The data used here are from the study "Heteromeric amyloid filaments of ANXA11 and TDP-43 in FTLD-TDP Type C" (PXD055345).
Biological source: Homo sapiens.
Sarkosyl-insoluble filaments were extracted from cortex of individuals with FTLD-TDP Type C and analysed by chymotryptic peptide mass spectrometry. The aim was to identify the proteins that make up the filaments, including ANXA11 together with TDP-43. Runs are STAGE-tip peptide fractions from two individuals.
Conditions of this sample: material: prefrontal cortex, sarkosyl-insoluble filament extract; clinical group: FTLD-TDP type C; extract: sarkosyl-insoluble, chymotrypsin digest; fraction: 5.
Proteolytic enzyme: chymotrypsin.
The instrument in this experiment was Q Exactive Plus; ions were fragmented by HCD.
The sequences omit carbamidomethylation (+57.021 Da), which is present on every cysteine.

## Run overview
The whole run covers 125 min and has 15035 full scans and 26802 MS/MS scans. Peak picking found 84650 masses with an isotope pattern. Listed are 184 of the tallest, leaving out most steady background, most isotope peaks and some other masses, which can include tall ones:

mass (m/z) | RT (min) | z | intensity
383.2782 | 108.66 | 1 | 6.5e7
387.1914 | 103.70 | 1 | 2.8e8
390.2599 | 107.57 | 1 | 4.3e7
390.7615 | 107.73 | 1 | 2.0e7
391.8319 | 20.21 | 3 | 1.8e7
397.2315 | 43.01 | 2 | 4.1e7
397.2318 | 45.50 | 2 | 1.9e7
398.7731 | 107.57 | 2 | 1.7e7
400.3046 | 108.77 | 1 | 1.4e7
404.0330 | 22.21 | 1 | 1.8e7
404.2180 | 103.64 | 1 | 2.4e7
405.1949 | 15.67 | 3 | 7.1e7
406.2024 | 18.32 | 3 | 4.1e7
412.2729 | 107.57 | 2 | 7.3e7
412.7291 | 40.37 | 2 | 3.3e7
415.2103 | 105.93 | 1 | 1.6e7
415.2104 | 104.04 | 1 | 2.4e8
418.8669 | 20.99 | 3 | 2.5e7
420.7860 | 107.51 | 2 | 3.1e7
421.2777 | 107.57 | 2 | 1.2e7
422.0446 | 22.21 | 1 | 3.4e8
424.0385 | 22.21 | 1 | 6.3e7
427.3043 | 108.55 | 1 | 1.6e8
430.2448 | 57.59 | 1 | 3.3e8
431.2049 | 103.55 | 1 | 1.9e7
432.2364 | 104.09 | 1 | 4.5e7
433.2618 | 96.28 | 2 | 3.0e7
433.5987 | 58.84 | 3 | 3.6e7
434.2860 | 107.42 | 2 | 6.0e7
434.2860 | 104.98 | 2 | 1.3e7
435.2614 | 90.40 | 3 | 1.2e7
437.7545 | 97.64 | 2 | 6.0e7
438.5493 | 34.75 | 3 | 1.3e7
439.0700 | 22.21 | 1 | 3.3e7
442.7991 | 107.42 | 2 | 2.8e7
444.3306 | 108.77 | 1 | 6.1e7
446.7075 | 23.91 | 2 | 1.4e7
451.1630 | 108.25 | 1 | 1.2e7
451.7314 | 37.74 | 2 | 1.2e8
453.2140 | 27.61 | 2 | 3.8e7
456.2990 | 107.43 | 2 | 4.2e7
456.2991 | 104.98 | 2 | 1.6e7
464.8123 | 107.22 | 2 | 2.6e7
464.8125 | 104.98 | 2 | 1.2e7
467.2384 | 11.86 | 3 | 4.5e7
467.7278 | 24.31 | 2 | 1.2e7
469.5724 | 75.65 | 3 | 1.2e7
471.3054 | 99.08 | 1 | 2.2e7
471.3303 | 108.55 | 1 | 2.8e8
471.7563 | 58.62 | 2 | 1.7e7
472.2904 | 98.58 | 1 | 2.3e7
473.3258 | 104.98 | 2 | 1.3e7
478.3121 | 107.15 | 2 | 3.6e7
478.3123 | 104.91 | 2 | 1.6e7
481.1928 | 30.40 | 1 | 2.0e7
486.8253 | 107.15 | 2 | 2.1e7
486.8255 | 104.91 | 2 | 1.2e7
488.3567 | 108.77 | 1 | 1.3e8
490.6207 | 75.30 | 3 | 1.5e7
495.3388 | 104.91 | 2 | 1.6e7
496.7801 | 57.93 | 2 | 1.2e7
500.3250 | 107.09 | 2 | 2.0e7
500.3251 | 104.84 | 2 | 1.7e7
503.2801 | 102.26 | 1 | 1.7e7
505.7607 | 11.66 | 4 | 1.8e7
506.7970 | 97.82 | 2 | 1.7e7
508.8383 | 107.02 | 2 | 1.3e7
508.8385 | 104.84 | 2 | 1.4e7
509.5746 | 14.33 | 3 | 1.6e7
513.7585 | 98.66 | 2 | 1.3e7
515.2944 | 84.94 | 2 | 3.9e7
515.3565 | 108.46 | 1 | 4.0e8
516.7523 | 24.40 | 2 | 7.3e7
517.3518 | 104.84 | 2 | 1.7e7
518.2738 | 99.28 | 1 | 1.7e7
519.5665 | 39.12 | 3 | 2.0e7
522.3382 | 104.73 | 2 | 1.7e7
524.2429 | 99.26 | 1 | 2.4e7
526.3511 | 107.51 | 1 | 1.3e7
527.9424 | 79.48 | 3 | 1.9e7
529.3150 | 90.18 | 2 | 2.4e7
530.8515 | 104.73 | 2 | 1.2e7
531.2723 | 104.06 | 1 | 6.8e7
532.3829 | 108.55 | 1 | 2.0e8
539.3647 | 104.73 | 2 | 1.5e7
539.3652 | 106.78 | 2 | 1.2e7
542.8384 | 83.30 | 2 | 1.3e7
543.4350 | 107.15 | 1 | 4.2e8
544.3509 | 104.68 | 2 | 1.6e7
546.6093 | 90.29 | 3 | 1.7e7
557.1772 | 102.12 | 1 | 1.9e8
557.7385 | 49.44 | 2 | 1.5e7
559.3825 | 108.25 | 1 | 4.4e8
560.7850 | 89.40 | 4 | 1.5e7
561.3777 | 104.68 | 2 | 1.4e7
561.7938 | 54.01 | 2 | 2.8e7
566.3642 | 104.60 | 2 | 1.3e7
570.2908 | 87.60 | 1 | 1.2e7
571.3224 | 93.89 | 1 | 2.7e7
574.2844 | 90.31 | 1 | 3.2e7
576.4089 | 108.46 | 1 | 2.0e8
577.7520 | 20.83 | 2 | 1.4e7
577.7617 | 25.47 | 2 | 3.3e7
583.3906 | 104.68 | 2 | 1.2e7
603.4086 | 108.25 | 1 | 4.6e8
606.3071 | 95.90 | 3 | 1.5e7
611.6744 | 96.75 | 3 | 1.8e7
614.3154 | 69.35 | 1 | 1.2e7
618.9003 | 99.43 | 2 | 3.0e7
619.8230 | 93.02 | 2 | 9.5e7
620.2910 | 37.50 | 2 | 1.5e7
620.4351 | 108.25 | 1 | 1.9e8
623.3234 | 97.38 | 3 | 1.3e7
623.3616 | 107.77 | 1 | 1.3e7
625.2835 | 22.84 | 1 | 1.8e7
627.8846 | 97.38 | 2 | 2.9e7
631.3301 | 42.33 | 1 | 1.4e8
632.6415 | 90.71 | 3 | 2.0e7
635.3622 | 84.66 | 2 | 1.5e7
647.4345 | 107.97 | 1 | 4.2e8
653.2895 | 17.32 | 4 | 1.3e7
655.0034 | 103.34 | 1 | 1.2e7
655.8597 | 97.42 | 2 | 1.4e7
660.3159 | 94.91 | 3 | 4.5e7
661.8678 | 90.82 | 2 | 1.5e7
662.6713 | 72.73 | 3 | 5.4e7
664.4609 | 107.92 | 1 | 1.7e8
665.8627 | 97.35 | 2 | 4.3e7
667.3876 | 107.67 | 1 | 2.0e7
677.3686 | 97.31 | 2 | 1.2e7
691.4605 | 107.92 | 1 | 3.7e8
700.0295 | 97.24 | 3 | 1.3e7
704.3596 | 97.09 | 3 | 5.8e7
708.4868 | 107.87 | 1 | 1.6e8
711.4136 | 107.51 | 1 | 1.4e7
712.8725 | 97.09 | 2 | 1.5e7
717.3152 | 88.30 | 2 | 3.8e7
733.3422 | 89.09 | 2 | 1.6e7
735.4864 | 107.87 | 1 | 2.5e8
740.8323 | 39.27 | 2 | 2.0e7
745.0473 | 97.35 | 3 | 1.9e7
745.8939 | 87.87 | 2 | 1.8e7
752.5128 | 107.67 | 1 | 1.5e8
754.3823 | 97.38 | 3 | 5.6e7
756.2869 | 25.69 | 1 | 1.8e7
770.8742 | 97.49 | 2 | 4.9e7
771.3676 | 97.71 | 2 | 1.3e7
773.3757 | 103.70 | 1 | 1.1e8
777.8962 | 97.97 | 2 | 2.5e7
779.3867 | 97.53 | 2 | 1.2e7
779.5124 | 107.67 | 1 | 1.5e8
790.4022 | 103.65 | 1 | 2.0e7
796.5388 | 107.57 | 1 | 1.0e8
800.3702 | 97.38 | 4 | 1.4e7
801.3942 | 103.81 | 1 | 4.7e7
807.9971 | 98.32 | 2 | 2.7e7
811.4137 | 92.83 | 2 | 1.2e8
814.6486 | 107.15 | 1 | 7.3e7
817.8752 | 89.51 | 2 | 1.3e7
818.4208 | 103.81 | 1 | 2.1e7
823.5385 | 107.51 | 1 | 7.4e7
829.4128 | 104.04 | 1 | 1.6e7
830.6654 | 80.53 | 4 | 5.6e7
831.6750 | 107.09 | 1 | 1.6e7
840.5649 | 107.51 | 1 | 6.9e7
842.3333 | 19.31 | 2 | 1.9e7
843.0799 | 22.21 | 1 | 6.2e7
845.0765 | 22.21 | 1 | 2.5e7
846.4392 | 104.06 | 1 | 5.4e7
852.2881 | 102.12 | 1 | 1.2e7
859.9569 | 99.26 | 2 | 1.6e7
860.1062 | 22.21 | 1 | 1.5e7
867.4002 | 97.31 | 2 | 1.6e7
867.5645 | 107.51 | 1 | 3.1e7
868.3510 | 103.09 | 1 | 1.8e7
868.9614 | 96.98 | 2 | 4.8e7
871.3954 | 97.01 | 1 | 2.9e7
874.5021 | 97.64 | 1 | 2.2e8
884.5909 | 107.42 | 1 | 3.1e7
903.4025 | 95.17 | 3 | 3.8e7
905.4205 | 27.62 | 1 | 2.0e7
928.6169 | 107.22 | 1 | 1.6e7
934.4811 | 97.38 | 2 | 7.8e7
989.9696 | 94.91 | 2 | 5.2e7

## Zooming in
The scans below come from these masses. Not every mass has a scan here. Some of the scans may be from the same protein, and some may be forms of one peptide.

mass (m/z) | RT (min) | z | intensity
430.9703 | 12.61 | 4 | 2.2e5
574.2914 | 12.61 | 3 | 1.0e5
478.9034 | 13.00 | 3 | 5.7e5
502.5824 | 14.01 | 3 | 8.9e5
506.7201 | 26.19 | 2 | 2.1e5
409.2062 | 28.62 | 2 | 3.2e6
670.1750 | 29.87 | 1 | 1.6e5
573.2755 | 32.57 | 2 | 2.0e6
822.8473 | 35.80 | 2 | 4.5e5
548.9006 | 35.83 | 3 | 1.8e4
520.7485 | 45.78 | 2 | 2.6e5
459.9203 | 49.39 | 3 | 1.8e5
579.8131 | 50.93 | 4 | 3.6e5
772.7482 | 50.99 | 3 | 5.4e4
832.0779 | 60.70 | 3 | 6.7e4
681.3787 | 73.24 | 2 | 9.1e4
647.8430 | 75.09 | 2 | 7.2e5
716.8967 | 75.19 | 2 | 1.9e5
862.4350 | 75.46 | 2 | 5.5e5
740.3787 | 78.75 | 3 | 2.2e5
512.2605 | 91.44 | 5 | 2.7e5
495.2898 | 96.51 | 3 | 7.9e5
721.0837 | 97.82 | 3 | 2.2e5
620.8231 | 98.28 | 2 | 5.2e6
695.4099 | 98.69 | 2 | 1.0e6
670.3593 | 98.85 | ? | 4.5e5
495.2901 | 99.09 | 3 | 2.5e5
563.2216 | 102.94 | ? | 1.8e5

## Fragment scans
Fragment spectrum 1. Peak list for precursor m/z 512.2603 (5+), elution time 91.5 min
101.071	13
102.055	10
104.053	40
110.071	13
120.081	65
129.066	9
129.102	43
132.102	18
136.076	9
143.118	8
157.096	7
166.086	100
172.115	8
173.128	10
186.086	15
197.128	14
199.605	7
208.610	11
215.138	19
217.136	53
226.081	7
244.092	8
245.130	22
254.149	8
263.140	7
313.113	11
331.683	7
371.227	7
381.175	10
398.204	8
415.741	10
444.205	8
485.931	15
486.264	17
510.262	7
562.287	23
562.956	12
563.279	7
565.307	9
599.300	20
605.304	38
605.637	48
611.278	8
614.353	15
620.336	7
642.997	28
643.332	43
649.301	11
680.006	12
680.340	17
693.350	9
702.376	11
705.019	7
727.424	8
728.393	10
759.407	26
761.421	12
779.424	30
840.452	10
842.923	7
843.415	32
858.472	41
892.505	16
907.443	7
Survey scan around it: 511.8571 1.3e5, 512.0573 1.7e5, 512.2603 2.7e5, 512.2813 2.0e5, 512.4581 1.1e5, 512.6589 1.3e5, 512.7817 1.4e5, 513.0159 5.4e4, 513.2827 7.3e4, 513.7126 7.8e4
Ions assigned: 132.102 y1 +L, 843.415 y7, 486.264 y8 2+ +K, 728.393 y12 2+, 485.931 y12 3+, 842.923 y14 2+ +ND, 562.287 y14 3+, 907.443 y15 2+ +E, 605.304 y15 3+, 642.997 y16 3+ +L, 244.092 b2 +QD, 444.205 b4 +SI, 226.081 b2-H2O, 313.113 b3-H2O, 611.278 b6-H2O, 101.071 a1, 102.055 imm E, 104.053 imm M, 110.071 imm H, 605.637 y15 3+ 13C, 643.332 y16 3+ 13C
Call: QDSIGQLENDLRNTKSEMARHL as its M+2 isotope
ID confidence: 0.90
Next best: -
Source protein: Alpha-internexin (INA, Q16352)

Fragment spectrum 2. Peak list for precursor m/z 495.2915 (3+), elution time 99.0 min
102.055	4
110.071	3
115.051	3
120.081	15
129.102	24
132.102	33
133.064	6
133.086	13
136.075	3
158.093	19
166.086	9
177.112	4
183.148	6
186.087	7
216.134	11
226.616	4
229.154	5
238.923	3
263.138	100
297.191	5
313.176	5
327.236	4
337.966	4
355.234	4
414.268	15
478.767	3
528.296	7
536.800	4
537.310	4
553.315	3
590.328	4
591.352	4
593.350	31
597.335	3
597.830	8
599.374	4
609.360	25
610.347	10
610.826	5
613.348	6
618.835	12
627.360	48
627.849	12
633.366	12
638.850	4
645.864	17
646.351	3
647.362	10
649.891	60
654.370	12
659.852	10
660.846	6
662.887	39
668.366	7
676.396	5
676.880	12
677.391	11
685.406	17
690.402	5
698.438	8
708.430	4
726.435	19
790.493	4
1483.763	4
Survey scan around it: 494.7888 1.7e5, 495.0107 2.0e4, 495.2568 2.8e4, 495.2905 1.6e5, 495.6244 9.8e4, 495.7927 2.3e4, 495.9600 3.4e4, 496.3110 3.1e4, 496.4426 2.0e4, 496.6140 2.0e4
Ions assigned: 132.102 y1 +L, 536.800 y9 2+, 593.350 y10 2+ +I, 649.891 y11 2+ +L, 685.406 y12 2+ +A, 186.087 b2 +NA, 627.360 b11 2+, 676.880 b12 2+ +V, 528.296 y9-NH3 2+, 676.396 y12-H2O 2+, 590.328 b10-NH3 2+, 618.835 b11-NH3 2+, 668.366 b12-NH3 2+, 158.093 a2, 102.055 imm E
Call: NALIRITREEGVL
ID confidence: 0.99
Next best: -
Source protein: Mitochondrial 2-oxoglutarate/malate carrier protein (SLC25A11, Q02978)

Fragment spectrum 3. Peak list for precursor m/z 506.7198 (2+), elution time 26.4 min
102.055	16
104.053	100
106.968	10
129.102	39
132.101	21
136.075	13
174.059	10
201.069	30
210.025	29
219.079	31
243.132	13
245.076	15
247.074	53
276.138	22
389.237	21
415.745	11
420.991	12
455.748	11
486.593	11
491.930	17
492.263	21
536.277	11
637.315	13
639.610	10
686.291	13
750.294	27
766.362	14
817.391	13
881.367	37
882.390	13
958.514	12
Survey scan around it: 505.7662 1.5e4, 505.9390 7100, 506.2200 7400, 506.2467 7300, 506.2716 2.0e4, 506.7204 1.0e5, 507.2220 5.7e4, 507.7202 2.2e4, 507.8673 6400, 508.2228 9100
Ions assigned: 132.101 y1 +L, 389.237 y3 +KE, 536.277 y4 +M[+15.9949], 637.315 y5 +T, 766.362 y6 +E, 247.074 b2 +MD, 243.132 y2-H2O, 817.391 y7-CH4SO, 219.079 a2, 245.076 DE internal, 276.138 M[+15.9949]K internal, 102.055 imm E, 104.053 imm M
Call: MDETM[+15.9949]KEL
ID confidence: 0.99
Next best: -
Source protein: Apolipoprotein E (APOE, P02649)

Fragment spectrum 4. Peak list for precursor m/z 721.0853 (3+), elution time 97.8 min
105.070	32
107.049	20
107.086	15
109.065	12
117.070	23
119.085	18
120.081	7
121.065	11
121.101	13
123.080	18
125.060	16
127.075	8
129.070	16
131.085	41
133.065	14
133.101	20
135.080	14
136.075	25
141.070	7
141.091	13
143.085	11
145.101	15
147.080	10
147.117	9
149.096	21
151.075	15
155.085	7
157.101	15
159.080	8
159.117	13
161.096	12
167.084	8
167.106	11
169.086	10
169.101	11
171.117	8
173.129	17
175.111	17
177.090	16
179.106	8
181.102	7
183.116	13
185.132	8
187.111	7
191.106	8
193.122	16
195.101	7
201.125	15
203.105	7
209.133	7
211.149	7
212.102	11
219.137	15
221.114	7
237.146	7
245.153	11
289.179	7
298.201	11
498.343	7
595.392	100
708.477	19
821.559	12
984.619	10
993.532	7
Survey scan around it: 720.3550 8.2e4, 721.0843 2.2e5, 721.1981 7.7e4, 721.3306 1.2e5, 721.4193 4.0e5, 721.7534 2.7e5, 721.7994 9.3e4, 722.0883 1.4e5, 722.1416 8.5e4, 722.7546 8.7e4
Ions assigned: 498.343 y4, 595.392 y5 +P, 298.201 y5 2+, 708.477 y6 +L, 821.559 y7 +L, 984.619 y8 +Y, 201.125 b2 +SI, 993.532 b10, 183.116 b2-H2O, 173.129 a2, 136.075 imm Y
Call: SISGLNPLPNPSYLLPPRIL
ID confidence: 0.90
Next best: -
Source protein: Alpha-internexin (INA, Q16352)

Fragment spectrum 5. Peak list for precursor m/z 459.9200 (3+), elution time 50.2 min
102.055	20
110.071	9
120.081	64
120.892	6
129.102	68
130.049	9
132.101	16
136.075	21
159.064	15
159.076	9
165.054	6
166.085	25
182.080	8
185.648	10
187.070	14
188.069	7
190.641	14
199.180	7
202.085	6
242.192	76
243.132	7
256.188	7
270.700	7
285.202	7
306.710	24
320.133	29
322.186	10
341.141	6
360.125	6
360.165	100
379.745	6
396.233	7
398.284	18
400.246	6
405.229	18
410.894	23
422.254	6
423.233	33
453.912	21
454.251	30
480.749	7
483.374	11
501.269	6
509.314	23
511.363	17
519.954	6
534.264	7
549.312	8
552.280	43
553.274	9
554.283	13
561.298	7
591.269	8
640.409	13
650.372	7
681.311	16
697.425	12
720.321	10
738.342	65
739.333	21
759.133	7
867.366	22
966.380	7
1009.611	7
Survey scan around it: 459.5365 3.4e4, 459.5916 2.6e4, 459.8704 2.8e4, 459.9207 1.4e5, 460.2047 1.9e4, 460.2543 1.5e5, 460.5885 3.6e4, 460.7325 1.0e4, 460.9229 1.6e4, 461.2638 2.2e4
Ions assigned: 166.085 y1 +F, 322.186 y2 +R, 423.233 y3 +T, 552.280 y4 +E, 681.311 y5 +E, 738.342 y6 +G, 285.202 b2 +RK, 398.284 b3 +L, 511.363 b4 +L, 256.188 b4 2+, 640.409 b5 +E, 697.425 b6 +G, 534.264 y4-H2O, 720.321 y6-H2O, 190.641 b3-H2O 2+, 483.374 a4, 453.912 precursor-H2O 3+, 102.055 imm E, 120.081 imm F, 454.251 precursor-H2O 3+ 13C
Call: RKLLEGEETRF
ID confidence: 0.99
Next best: -
Source protein: Alpha-internexin (INA, Q16352) (or a close relative)

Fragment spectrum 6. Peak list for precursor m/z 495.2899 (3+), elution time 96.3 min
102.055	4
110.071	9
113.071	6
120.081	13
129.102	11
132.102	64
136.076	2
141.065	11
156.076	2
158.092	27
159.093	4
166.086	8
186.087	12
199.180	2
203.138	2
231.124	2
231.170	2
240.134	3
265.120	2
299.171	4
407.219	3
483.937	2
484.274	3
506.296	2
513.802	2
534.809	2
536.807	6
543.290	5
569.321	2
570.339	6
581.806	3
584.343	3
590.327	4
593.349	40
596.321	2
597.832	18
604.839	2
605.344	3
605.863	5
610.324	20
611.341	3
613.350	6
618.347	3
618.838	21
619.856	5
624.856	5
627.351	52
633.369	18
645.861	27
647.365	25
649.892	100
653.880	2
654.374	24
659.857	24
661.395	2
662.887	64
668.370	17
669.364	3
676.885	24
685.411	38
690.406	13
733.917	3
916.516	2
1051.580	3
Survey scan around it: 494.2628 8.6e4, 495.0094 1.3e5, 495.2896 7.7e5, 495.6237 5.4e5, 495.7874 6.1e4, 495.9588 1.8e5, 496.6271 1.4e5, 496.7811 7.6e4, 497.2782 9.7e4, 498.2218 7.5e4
Same precursor as scan 2, but 3 min earlier. The peaks in common include scan 2's b2, b11 2+, b12 2+, y1, y9 2+, y10 2+, y11 2+ and y12 2+.
Ions assigned: 132.102 y1 +L, 231.170 y2 +V, 916.516 y8, 536.807 y9 2+ +R, 593.349 y10 2+ +I, 649.892 y11 2+ +L, 685.411 y12 2+ +A, 186.087 b2 +NA, 299.171 b3 +L, 627.351 b11 2+, 676.885 b12 2+ +V, 584.343 y10-H2O 2+, 590.327 b10-NH3 2+, 618.347 b11-H2O 2+, 618.838 b11-NH3 2+, 668.370 b12-NH3 2+, 158.092 a2, 102.055 imm E, 159.093 a2 13C
Call: NALIRITREEGVL
ID confidence: 0.99
Next best: -
Source protein: Mitochondrial 2-oxoglutarate/malate carrier protein (SLC25A11, Q02978)

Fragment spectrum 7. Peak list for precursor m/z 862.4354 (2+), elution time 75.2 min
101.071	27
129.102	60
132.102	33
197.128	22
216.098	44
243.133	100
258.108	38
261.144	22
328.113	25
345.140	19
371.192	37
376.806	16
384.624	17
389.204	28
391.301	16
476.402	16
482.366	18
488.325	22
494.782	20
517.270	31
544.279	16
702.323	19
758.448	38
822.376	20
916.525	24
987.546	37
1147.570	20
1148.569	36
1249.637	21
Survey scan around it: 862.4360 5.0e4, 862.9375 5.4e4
Ions assigned: 132.102 y1 +L, 261.144 y2 +E, 389.204 y3 +Q, 488.325 b4, 758.448 b7 +GNV, 916.525 b9 +SA, 987.546 b10 +A, 1147.570 b11 +C, 243.133 y2-H2O, 371.192 y3-H2O, 216.098 SQ internal, 258.108 QE internal, 345.140 SQE internal, 101.071 imm Q
Call: KIFVGNVSAACTSQEL
ID confidence: 0.99
Next best: -
Source protein: RNA-binding protein 14 (RBM14, Q96PK6)

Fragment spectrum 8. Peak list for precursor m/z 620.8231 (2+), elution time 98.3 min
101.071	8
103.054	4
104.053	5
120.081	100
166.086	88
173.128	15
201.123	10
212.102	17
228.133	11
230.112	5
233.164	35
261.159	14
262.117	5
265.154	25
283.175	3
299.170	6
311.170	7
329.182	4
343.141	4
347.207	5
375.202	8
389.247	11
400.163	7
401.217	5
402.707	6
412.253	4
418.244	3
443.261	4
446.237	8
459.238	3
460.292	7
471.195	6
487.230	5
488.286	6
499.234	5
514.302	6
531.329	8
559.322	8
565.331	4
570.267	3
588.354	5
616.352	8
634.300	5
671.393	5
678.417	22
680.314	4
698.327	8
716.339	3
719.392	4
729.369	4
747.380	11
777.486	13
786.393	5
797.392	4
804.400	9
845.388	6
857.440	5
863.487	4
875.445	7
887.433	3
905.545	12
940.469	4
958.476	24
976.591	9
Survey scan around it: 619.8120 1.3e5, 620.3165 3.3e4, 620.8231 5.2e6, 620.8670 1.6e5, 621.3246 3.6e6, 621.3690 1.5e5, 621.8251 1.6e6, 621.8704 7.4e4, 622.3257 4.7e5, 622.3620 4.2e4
Ions assigned: 166.086 y1 +F, 265.154 y2 +V, 261.159 b2 +LF, 375.202 b4 +GG, 488.286 b5 +L, 559.322 b6 +A, 747.380 b8 +GM, 804.400 b9 +G, 875.445 b10 +A, 729.369 b8-H2O, 786.393 b9-H2O, 857.440 b10-H2O, 958.476 b11-H2O, 233.164 a2, 347.207 a4, 460.292 a5, 531.329 a6, 719.392 a8, 173.128 TV-CO internal, 201.123 TV internal, 212.102 GAT-H2O internal, 228.133 GGL internal, 230.112 GAT internal, 262.117 FGG internal, 299.170 GGLA internal, 329.182 GATV internal, 104.053 imm M, 120.081 imm F
Call: LFGGLAGMGATVF
ID confidence: 0.99
Next best: -
Source protein: Mitochondrial 2-oxoglutarate/malate carrier protein (SLC25A11, Q02978)

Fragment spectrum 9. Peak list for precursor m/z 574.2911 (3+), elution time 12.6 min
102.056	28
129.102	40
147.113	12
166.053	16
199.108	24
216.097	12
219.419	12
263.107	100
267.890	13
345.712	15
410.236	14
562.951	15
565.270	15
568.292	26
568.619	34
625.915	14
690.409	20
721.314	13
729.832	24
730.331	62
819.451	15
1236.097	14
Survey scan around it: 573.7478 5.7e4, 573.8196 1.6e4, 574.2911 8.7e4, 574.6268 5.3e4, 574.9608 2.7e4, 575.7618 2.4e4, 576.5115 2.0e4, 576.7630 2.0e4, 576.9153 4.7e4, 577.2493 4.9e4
Ions assigned: 147.113 y1 +K, 690.409 y7, 345.712 y7 2+, 819.451 y8 +E, 410.236 y8 2+, 129.102 b2 2+ +KK, 568.292 precursor-H2O 3+, 568.619 precursor-NH3 3+, 102.056 imm E
Call: KKEEEEEEASKVASK
ID confidence: 0.90
Next best: -
Source protein: Alpha-internexin (INA, Q16352)

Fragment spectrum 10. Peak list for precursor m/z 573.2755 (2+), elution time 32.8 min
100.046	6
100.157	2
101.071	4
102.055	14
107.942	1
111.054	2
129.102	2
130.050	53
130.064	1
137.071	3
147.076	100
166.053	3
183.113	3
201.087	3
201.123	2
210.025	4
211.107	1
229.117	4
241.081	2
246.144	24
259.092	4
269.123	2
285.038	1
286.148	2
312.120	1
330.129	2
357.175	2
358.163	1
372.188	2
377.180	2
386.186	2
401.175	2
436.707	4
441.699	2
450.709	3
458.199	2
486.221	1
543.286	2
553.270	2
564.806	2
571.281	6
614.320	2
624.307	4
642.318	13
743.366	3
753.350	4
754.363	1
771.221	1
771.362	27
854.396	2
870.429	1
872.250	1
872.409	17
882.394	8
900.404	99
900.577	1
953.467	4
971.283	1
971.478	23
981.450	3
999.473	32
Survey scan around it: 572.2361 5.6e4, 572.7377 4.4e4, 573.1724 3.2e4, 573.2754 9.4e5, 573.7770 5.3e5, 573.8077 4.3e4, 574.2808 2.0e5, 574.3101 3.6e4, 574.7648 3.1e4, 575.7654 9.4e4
Ions assigned: 147.076 y1 +Q, 246.144 y2 +V, 286.148 b2 +ER, 401.175 b3 +D, 458.199 b4 +G, 571.281 b5 +L, 642.318 b6 +A, 771.362 b7 +E, 386.186 b7 2+, 900.404 b8 +E, 450.709 b8 2+, 999.473 b9 +V, 130.050 y1-NH3, 229.117 y2-NH3, 357.175 y3-H2O, 358.163 y3-NH3, 486.221 y4-H2O, 269.123 b2-NH3, 553.270 b5-H2O, 624.307 b6-H2O, 753.350 b7-H2O, 377.180 b7-H2O 2+, 882.394 b8-H2O, 441.699 b8-H2O 2+, 981.450 b9-H2O, 102.055 a1, 543.286 a5, 614.320 a6, 743.366 a7, 872.409 a8, 971.478 a9, 201.087 AE internal, 241.081 EE-H2O internal, 259.092 EE internal, 312.120 AEE-H2O internal, 330.129 AEE internal, 101.071 imm Q
Call: ERDGLAEEVQ
ID confidence: 0.99
Next best: -
Source protein: Alpha-internexin (INA, Q16352)

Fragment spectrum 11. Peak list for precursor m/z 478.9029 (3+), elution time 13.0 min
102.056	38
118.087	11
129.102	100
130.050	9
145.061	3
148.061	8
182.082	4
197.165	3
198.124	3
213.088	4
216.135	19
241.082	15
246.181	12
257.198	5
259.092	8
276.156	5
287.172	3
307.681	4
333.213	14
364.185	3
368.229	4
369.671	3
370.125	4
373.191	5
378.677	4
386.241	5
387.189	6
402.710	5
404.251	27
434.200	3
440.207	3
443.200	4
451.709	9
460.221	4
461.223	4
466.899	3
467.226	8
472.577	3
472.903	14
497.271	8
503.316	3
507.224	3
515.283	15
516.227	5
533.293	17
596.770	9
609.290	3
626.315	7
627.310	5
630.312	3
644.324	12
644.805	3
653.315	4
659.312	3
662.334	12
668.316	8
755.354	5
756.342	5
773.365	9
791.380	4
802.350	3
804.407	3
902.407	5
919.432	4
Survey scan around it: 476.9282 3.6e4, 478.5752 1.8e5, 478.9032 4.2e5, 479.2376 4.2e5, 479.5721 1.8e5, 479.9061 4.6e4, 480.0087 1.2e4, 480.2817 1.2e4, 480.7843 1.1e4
Relative to scan 9, this peptide measures about 286.16 Da lighter. Shared peaks include scan 9's b2 2+. Shifted by that mass: that scan's y7 to 404.251 (y4 here), y8 to 533.293 (y5 here).
Ions assigned: 118.087 y1 +V, 246.181 y2 +K, 333.213 y3 +S, 404.251 y4 +A, 533.293 y5 +E, 662.334 y6 +E, 791.380 y7 +E, 257.198 b2 +KK, 129.102 b2 2+, 386.241 b3 +E, 515.283 b4 +E, 644.324 b5 +E, 773.365 b6 +E, 387.189 b6 2+, 902.407 b7 +E, 451.709 b7 2+, 516.227 b8 2+ +E, 659.312 b11 2+ +ASK, 644.805 y11-H2O 2+, 368.229 b3-H2O, 497.271 b4-H2O, 626.315 b5-H2O, 755.354 b6-H2O, 756.342 b6-NH3, 378.677 b6-NH3 2+, 443.200 b7-NH3 2+, 507.224 b8-H2O 2+, 472.903 precursor-H2O 3+, 198.124 SK-H2O internal, 216.135 SK internal, 241.082 EE-H2O internal, 259.092 EE internal, 287.172 ASK internal, 102.056 imm E
Call: KKEEEEEEASKV
ID confidence: 0.99
Next best: -
Source protein: Alpha-internexin (INA, Q16352)

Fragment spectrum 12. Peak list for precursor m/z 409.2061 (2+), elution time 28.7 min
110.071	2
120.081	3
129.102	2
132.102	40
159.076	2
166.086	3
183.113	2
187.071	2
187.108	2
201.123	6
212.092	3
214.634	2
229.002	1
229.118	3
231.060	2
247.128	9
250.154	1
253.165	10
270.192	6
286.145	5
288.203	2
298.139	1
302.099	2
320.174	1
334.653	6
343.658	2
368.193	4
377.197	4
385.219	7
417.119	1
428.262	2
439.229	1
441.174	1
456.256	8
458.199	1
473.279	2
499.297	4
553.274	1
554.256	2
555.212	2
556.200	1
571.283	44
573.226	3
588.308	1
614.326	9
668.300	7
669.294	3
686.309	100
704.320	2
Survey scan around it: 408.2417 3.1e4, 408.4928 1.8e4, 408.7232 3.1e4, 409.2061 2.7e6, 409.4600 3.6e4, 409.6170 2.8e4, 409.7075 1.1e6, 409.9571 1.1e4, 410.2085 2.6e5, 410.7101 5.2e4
Ions assigned: 132.102 y1 +L, 247.128 y2 +D, 704.320 y6, 270.192 b2 +LR, 385.219 b3 +D, 456.256 b4 +A, 571.283 b5 +D, 286.145 b5 2+, 686.309 b6 +D, 343.658 b6 2+, 229.118 y2-H2O, 253.165 b2-NH3, 368.193 b3-NH3, 439.229 b4-NH3, 553.274 b5-H2O, 554.256 b5-NH3, 668.300 b6-H2O, 334.653 b6-H2O 2+, 428.262 a4, 159.076 DA-CO internal, 187.071 DA internal, 231.060 DD internal, 302.099 DAD internal, 458.199 RDAD internal
Call: LRDADDL
ID confidence: 0.90
Next best: -
Source protein: Apolipoprotein E (APOE, P02649)

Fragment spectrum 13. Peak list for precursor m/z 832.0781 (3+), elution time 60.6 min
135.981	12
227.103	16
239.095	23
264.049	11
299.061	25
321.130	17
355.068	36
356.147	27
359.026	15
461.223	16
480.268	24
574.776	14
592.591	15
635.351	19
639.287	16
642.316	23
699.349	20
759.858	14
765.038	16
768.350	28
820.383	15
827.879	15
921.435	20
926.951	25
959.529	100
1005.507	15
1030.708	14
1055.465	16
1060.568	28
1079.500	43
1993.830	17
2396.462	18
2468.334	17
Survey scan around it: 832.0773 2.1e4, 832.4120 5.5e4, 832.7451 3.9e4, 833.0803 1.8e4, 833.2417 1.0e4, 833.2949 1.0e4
Ions assigned: 635.351 y5, 959.529 y8 +PVQ, 480.268 y8 2+, 1060.568 y9 +T, 926.951 y16 2+, 642.316 b6, 1079.500 b10, 768.350 b14 2+, 699.349 y12-H2O 2+, 921.435 b17-H2O 2+, 227.103 EP internal
Call: TGPTERPPNEPEETPVQRPSLY
ID confidence: 0.60
Next best: -
Source protein: Acylglycerol kinase, mitochondrial (AGK, Q53H12), if the peptide is right

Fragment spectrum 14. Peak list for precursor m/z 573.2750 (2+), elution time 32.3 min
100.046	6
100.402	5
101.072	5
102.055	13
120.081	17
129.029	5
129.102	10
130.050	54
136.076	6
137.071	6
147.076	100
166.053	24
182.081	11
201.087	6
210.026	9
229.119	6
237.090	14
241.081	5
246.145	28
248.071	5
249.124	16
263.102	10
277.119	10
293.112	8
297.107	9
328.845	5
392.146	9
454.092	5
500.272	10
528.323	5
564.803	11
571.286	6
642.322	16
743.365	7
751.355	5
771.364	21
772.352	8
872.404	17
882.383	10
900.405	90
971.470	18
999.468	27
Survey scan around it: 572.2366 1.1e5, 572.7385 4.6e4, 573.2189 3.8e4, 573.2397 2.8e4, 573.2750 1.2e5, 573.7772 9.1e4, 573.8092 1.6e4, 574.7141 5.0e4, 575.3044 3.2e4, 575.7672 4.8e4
The same precursor as scan 10. Shared peaks include that scan's b5, b6, b7, b8, b9, y1 and y2.
Ions assigned: 147.076 y1 +Q, 246.145 y2 +V, 571.286 b5, 642.322 b6 +A, 771.364 b7 +E, 900.405 b8 +E, 999.468 b9 +V, 130.050 y1-NH3, 229.119 y2-NH3, 102.055 a1, 743.365 a7, 201.087 AE internal, 101.072 imm Q
Call: ERDGLAEEVQ
ID confidence: 0.95
Next best: -
Source protein: Alpha-internexin (INA, Q16352)

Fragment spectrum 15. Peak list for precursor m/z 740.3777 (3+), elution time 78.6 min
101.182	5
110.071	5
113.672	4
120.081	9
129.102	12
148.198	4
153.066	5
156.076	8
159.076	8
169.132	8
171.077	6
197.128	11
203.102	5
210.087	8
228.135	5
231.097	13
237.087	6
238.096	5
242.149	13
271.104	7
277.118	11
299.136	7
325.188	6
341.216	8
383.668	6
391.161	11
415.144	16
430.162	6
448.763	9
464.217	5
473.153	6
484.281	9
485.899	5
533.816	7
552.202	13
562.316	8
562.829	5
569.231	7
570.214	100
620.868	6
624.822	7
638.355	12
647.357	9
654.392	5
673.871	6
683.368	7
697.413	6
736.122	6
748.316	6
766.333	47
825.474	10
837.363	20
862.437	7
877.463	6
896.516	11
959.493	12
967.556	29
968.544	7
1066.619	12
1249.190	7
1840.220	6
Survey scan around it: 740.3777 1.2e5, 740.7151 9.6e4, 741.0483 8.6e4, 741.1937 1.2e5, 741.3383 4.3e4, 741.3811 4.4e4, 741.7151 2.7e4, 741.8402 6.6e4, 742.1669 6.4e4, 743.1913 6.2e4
Ions assigned: 156.076 y1 +H, 271.104 y2 +N[+0.9840], 237.087 y4 2+ +SD, 570.214 y5 +P, 766.333 y7 +PV, 383.668 y7 2+, 837.363 y8 +A, 242.149 b3 +AGL, 341.216 b4 +V, 697.413 b7 +EKV, 825.474 b8 +Q, 896.516 b9 +A, 448.763 b9 2+, 967.556 b10 +A, 484.281 b10 2+, 1066.619 b11 +V, 533.816 b11 2+, 562.316 b12 2+ +G, 552.202 y5-H2O, 748.316 y7-H2O, 647.357 b14-H2O 2+, 683.368 b15-NH3 2+, 159.076 GT internal, 169.132 PV-CO internal, 197.128 PV internal, 228.135 VQ internal, 415.144 PSDN[+0.9840] internal, 110.071 imm H
Call: AGLVEKVQAAVGTSAAPVPSDN[+0.9840]H
ID confidence: 0.98
Next best: -
Source protein: Apolipoprotein E (APOE, P02649)

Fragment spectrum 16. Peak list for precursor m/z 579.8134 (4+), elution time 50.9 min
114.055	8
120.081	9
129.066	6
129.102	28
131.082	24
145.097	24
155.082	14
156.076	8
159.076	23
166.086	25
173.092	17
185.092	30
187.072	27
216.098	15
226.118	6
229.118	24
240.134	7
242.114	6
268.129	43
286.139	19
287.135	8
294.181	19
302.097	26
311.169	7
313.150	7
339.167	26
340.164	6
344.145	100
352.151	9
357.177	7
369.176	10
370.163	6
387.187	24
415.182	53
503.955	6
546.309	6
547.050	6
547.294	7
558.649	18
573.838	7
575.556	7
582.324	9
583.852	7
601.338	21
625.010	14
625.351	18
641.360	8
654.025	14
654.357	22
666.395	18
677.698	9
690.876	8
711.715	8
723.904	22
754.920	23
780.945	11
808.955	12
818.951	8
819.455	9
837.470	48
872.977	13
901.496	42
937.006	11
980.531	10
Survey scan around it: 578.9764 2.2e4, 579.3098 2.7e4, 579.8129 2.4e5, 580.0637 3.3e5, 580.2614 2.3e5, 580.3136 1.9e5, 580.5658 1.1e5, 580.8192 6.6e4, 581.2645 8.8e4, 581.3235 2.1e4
Ions assigned: 166.086 y1 +F, 294.181 y2 +K, 573.838 y10 2+, 666.395 y12 2+ +GK, 723.904 y13 2+ +D, 808.955 y15 2+ +GI, 837.470 y16 2+ +G, 558.649 y16 3+, 872.977 y17 2+ +A, 582.324 y17 3+, 901.496 y18 2+ +G, 601.338 y18 3+, 937.006 y19 2+ +A, 625.010 y19 3+, 980.531 y20 2+ +S, 654.025 y20 3+, 677.698 y21 3+ +A, 114.055 b1 +[+42.0106]-A, 185.092 b2 +A, 286.139 b3 +T, 357.177 b4 +A, 268.129 b3-H2O, 339.167 b4-H2O, 575.556 precursor-NH3 4+, 129.066 AG internal, 131.082 AS-CO internal, 145.097 AT-CO internal, 155.082 AT-H2O internal, 159.076 AS internal, 173.092 AT internal, 216.098 SAG internal, 229.118 ID internal, 287.135 ASAG internal, 120.081 imm F, 654.357 y20 3+ 13C
Call: [+42.0106]-AATASAGAGGIDGKPRTSPKSVKF
ID confidence: 0.99
Next best: -
Source protein: Mitochondrial 2-oxoglutarate/malate carrier protein (SLC25A11, Q02978)

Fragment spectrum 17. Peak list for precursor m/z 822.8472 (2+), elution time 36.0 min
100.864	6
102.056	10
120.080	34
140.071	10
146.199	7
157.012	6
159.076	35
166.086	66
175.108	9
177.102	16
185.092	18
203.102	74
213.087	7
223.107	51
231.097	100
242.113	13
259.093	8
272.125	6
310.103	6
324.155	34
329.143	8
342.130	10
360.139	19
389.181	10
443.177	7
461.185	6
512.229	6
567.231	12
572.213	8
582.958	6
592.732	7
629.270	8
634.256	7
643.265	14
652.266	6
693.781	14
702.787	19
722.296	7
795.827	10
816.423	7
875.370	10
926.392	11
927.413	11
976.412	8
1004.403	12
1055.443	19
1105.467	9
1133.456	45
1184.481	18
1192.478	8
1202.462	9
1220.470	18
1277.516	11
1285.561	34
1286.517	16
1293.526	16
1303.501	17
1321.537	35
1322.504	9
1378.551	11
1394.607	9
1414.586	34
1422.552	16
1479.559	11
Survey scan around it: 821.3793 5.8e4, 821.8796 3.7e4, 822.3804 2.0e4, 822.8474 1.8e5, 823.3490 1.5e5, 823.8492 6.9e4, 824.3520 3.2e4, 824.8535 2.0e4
Ions assigned: 166.086 y1 +F, 223.107 y2 +G, 324.155 y3 +T, 512.229 y5 +ST, 1285.561 y11, 1414.586 y12 +E, 231.097 b2 +TE, 360.139 b3 +E, 461.185 b4 +T, 875.370 b7 +EER, 1004.403 b8 +E, 1133.456 b9 +E, 567.231 b9 2+, 1321.537 b11 +ST, 213.087 b2-H2O, 342.130 b3-H2O, 443.177 b4-H2O, 572.213 b5-H2O, 1202.462 b10-H2O, 652.266 b11-H2O 2+, 702.787 b12-H2O 2+, 203.102 a2, 1105.467 a9, 159.076 TG internal, 259.093 EE internal, 102.056 imm E, 120.080 imm F
Call: TEETEEREESTTGF
ID confidence: 0.99
Next best: -
Source protein: Thyroid hormone receptor-associated protein 3 (THRAP3, Q9Y2W1)

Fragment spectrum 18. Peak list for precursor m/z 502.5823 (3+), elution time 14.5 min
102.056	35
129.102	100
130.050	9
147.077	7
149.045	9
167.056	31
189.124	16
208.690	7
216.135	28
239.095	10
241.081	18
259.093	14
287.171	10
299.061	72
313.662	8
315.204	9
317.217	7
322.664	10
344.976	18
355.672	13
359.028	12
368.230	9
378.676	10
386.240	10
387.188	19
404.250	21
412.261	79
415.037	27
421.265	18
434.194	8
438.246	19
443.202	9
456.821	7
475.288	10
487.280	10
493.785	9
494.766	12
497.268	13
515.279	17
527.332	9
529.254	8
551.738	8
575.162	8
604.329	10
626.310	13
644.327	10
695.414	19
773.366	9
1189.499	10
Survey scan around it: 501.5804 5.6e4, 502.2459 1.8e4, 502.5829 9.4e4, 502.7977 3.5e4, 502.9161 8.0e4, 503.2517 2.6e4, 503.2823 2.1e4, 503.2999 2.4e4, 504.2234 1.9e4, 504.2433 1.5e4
Relative to scan 11, this peptide measures about 71.04 Da heavier. Recurring here: scan 11's b2 2+, b3, b4, b5, b6 and b6 2+. Moved by the same mass, divided by the ion's charge: scan 11's b8 2+ to 551.738 (b9 2+ here), y1 to 189.124 (y2 here), y2 to 317.217 (y3 here), y3 to 404.250 (y4 here), y4 to 475.288 (y5 here).
Ions assigned: 189.124 y2 +VA, 317.217 y3 +K, 404.250 y4 +S, 475.288 y5 +A, 604.329 y6 +E, 129.102 b2 2+ +KK, 386.240 b3 +E, 515.279 b4 +E, 644.327 b5 +E, 322.664 b5 2+, 773.366 b6 +E, 387.188 b6 2+, 551.738 b9 2+ +EEA, 368.230 b3-H2O, 497.268 b4-H2O, 626.310 b5-H2O, 313.662 b5-H2O 2+, 378.676 b6-NH3 2+, 443.202 b7-NH3 2+, 287.171 ASK internal, 315.204 SKV internal, 102.056 imm E
Call: KKEEEEEEASKVA
ID confidence: 0.99
Next best: -
Source protein: Alpha-internexin (INA, Q16352)

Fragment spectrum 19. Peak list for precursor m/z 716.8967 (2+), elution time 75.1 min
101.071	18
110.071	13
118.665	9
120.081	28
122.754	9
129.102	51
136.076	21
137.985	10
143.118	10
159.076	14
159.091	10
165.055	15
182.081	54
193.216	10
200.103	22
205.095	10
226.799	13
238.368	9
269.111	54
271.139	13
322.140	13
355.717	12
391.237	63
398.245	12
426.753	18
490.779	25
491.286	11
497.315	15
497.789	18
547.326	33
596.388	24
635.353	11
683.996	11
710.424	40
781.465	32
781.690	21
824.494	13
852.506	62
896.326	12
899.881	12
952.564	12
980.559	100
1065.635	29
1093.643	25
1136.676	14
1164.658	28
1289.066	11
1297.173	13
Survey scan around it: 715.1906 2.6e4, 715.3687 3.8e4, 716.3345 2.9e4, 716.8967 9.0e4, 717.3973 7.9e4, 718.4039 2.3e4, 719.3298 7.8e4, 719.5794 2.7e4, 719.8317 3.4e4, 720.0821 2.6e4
Ions assigned: 182.081 y1 +Y, 269.111 y2 +S, 398.245 b4, 497.315 b5 +V, 596.388 b6 +V, 710.424 b7 +N, 355.717 b7 2+, 781.465 b8 +A, 391.237 b8 2+, 852.506 b9 +A, 426.753 b9 2+, 980.559 b10 +Q, 490.779 b10 2+, 1093.643 b11 +L, 547.326 b11 2+, 1164.658 b12 +A, 322.140 y3-H2O, 952.564 a10, 159.076 AS internal, 200.103 AQ internal, 271.139 AAQ internal, 101.071 imm Q, 136.076 imm Y
Call: ARAVVVNAAQLASY
ID confidence: 0.99
Next best: -
Source protein: Mitochondrial 2-oxoglutarate/malate carrier protein (SLC25A11, Q02978)

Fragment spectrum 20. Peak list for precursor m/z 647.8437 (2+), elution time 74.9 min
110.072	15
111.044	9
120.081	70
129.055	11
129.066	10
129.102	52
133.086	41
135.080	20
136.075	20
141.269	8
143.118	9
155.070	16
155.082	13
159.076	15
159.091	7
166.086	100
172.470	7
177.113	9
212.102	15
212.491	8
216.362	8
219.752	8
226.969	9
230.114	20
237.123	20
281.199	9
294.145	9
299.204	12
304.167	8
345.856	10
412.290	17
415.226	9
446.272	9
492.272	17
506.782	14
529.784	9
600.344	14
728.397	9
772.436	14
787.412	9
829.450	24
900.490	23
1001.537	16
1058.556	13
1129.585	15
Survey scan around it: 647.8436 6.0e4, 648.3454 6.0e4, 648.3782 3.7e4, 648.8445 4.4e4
Ions assigned: 166.086 y1 +F, 237.123 y2 +A, 294.145 y3 +G, 299.204 b3 +KAV, 412.290 b4 +I, 600.344 b6 +GM, 772.436 b8 +TA, 829.450 b9 +G, 415.226 b9 2+, 900.490 b10 +A, 1001.537 b11 +T, 1058.556 b12 +G, 529.784 b12 2+, 1129.585 b13 +A, 281.199 b3-H2O, 492.272 b11-H2O 2+, 129.066 AG internal, 159.076 TG internal, 212.102 TAG-H2O internal, 230.114 TAG internal, 120.081 imm F
Call: KAVIGMTAGATGAF
ID confidence: 0.99
Next best: -
Source protein: Mitochondrial 2-oxoglutarate/malate carrier protein (SLC25A11, Q02978)

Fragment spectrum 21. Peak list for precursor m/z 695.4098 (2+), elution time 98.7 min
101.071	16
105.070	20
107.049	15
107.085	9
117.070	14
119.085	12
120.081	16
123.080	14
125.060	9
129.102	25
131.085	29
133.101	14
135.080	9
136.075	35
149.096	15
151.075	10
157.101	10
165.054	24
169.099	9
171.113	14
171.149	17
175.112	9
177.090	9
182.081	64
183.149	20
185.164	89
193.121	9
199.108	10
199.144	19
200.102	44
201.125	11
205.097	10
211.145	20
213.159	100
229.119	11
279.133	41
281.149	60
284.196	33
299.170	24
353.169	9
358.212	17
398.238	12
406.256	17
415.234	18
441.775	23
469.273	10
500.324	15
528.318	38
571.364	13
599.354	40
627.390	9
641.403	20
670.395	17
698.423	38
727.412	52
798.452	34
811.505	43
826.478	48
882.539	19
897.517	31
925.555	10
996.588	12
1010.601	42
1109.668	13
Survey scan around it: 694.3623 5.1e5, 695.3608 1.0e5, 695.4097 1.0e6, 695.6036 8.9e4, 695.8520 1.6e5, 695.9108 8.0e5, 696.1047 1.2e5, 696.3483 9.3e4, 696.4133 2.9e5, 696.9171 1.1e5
Ions assigned: 182.081 y1 +Y, 281.149 y2 +V, 213.159 b2 +VI, 284.196 b3 +A, 641.403 b6 +PLF, 698.423 b7 +G, 811.505 b8 +I, 882.539 b9 +A, 1010.601 b10 +Q, 1109.668 b11 +V, 185.164 a2, 299.170 AQV internal, 358.212 PLF internal, 398.238 AQVV internal, 415.234 PLFG internal, 528.318 PLFGI internal, 599.354 PLFGIA internal, 101.071 imm Q, 120.081 imm F, 136.075 imm Y
Call: VIAPLFGIAQVVY
ID confidence: 0.99
Next best: -
Source protein: Mitochondrial glutamate carrier 1 (SLC25A22, Q9H936)

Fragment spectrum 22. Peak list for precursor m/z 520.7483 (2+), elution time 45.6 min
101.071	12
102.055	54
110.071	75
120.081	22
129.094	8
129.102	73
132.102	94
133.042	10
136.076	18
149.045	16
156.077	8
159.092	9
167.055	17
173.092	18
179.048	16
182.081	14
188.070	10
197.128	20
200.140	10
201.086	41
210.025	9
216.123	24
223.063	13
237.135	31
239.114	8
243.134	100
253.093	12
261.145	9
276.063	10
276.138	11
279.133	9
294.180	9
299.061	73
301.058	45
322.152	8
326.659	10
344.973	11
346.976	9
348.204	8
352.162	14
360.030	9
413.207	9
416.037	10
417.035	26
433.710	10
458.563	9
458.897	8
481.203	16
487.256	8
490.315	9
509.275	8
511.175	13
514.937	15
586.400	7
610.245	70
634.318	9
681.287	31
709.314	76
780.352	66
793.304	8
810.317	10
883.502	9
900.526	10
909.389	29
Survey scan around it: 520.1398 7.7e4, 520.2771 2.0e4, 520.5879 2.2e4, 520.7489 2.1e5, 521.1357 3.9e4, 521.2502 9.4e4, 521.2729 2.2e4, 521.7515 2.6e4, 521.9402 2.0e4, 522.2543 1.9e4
Ions assigned: 132.102 y1 +L, 261.145 y2 +E, 237.135 b2 +VH, 352.162 b3 +D, 481.203 b4 +E, 610.245 b5 +E, 709.314 b6 +V, 780.352 b7 +A, 909.389 b8 +E, 243.134 y2-H2O, 173.092 AE-CO internal, 201.086 AE internal, 253.093 HD internal, 511.175 HDEE internal, 102.055 imm E, 110.071 imm H
Call: VHDEEVAEL
ID confidence: 0.99
Next best: -
Source protein: Alpha-internexin (INA, Q16352)

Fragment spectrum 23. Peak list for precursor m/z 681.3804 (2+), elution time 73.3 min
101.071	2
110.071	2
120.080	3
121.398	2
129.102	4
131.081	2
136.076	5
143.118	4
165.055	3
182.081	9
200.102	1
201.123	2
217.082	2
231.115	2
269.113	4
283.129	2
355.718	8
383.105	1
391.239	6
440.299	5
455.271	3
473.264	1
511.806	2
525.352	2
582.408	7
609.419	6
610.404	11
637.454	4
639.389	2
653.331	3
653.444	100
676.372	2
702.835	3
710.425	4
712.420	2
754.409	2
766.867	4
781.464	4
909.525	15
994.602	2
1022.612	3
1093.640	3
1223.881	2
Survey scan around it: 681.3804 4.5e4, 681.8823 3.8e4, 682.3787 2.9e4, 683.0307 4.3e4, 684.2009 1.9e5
Against scan 19, this peptide measures about 71.03 Da lighter. Shared peaks include scan 19's y1 and y2. Shifted by that mass, divided by the ion's charge: scan 19's b6 to 525.352 (b5 here), b7 to 639.389 (b6 here), b8 to 710.425 (b7 here), b8 2+ to 355.718 (b7 2+ here), b9 to 781.464 (b8 here).
Ions assigned: 182.081 y1 +Y, 269.113 y2 +S, 525.352 b5, 639.389 b6 +N, 710.425 b7 +A, 355.718 b7 2+, 781.464 b8 +A, 391.239 b8 2+, 909.525 b9 +Q, 455.271 b9 2+, 1022.612 b10 +L, 511.806 b10 2+, 1093.640 b11 +A, 101.071 imm Q, 136.076 imm Y
Call: RAVVVNAAQLASY
ID confidence: 0.99
Next best: -
Source protein: Mitochondrial 2-oxoglutarate/malate carrier protein (SLC25A11, Q02978)

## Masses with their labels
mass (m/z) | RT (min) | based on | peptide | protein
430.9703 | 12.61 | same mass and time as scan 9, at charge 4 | KKEEEEEEASKVASK | INA
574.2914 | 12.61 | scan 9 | KKEEEEEEASKVASK | INA
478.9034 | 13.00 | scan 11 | KKEEEEEEASKV | INA
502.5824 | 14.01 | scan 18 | KKEEEEEEASKVA | INA
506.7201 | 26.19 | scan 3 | MDETM[+15.9949]KEL | APOE
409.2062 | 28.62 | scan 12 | LRDADDL | APOE
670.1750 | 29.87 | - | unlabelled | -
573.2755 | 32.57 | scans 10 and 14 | ERDGLAEEVQ | INA
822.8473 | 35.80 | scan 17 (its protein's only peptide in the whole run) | TEETEEREESTTGF | THRAP3 (rests on one peptide)
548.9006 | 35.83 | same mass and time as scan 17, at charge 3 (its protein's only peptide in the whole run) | TEETEEREESTTGF | THRAP3 (rests on one peptide)
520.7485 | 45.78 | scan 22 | VHDEEVAEL | INA
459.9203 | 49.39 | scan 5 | RKLLEGEETRF | INA (or a close relative)
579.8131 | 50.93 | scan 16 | [+42.0106]-AATASAGAGGIDGKPRTSPKSVKF | SLC25A11
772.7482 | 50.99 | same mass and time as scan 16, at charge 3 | [+42.0106]-AATASAGAGGIDGKPRTSPKSVKF | SLC25A11
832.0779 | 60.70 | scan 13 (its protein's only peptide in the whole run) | TGPTERPPNEPEETPVQRPSLY (uncertain) | AGK, if the peptide is right (rests on one peptide)
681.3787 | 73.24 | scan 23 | RAVVVNAAQLASY | SLC25A11
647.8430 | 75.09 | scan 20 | KAVIGMTAGATGAF | SLC25A11
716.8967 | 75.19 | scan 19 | ARAVVVNAAQLASY | SLC25A11
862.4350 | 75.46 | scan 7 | KIFVGNVSAACTSQEL | RBM14
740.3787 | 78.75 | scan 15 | AGLVEKVQAAVGTSAAPVPSDN[+0.9840]H | APOE
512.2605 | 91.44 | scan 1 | QDSIGQLENDLRNTKSEMARHL as its M+2 isotope | INA
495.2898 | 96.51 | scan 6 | NALIRITREEGVL | SLC25A11
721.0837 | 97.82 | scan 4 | SISGLNPLPNPSYLLPPRIL | INA
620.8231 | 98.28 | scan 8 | LFGGLAGMGATVF | SLC25A11
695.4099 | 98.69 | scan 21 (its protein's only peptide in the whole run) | VIAPLFGIAQVVY | SLC25A22 (rests on one peptide)
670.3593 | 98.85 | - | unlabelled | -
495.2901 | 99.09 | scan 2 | NALIRITREEGVL | SLC25A11
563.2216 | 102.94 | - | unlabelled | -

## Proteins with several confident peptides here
- Scans 1, 4, 5, 9, 10, 11, 14, 18 and 22: 8 peptides of Alpha-internexin (INA, Q16352). These scans cover residues 167-176, 230-238, 355-376, 397-407, 413-432 and 447-461 of its 499 residues. 1 of the peptides could also come from a close relative.
- Scans 2, 6, 8, 16, 19, 20 and 23: 6 peptides of Mitochondrial 2-oxoglutarate/malate carrier protein (SLC25A11, Q02978). These scans cover residues 2-38, 122-135, 166-178 and 189-202 of its 314 residues.
- Scans 3, 12 and 15: 3 peptides of Apolipoprotein E (APOE, P02649). These scans cover residues 82-89, 167-173 and 295-317 of its 317 residues.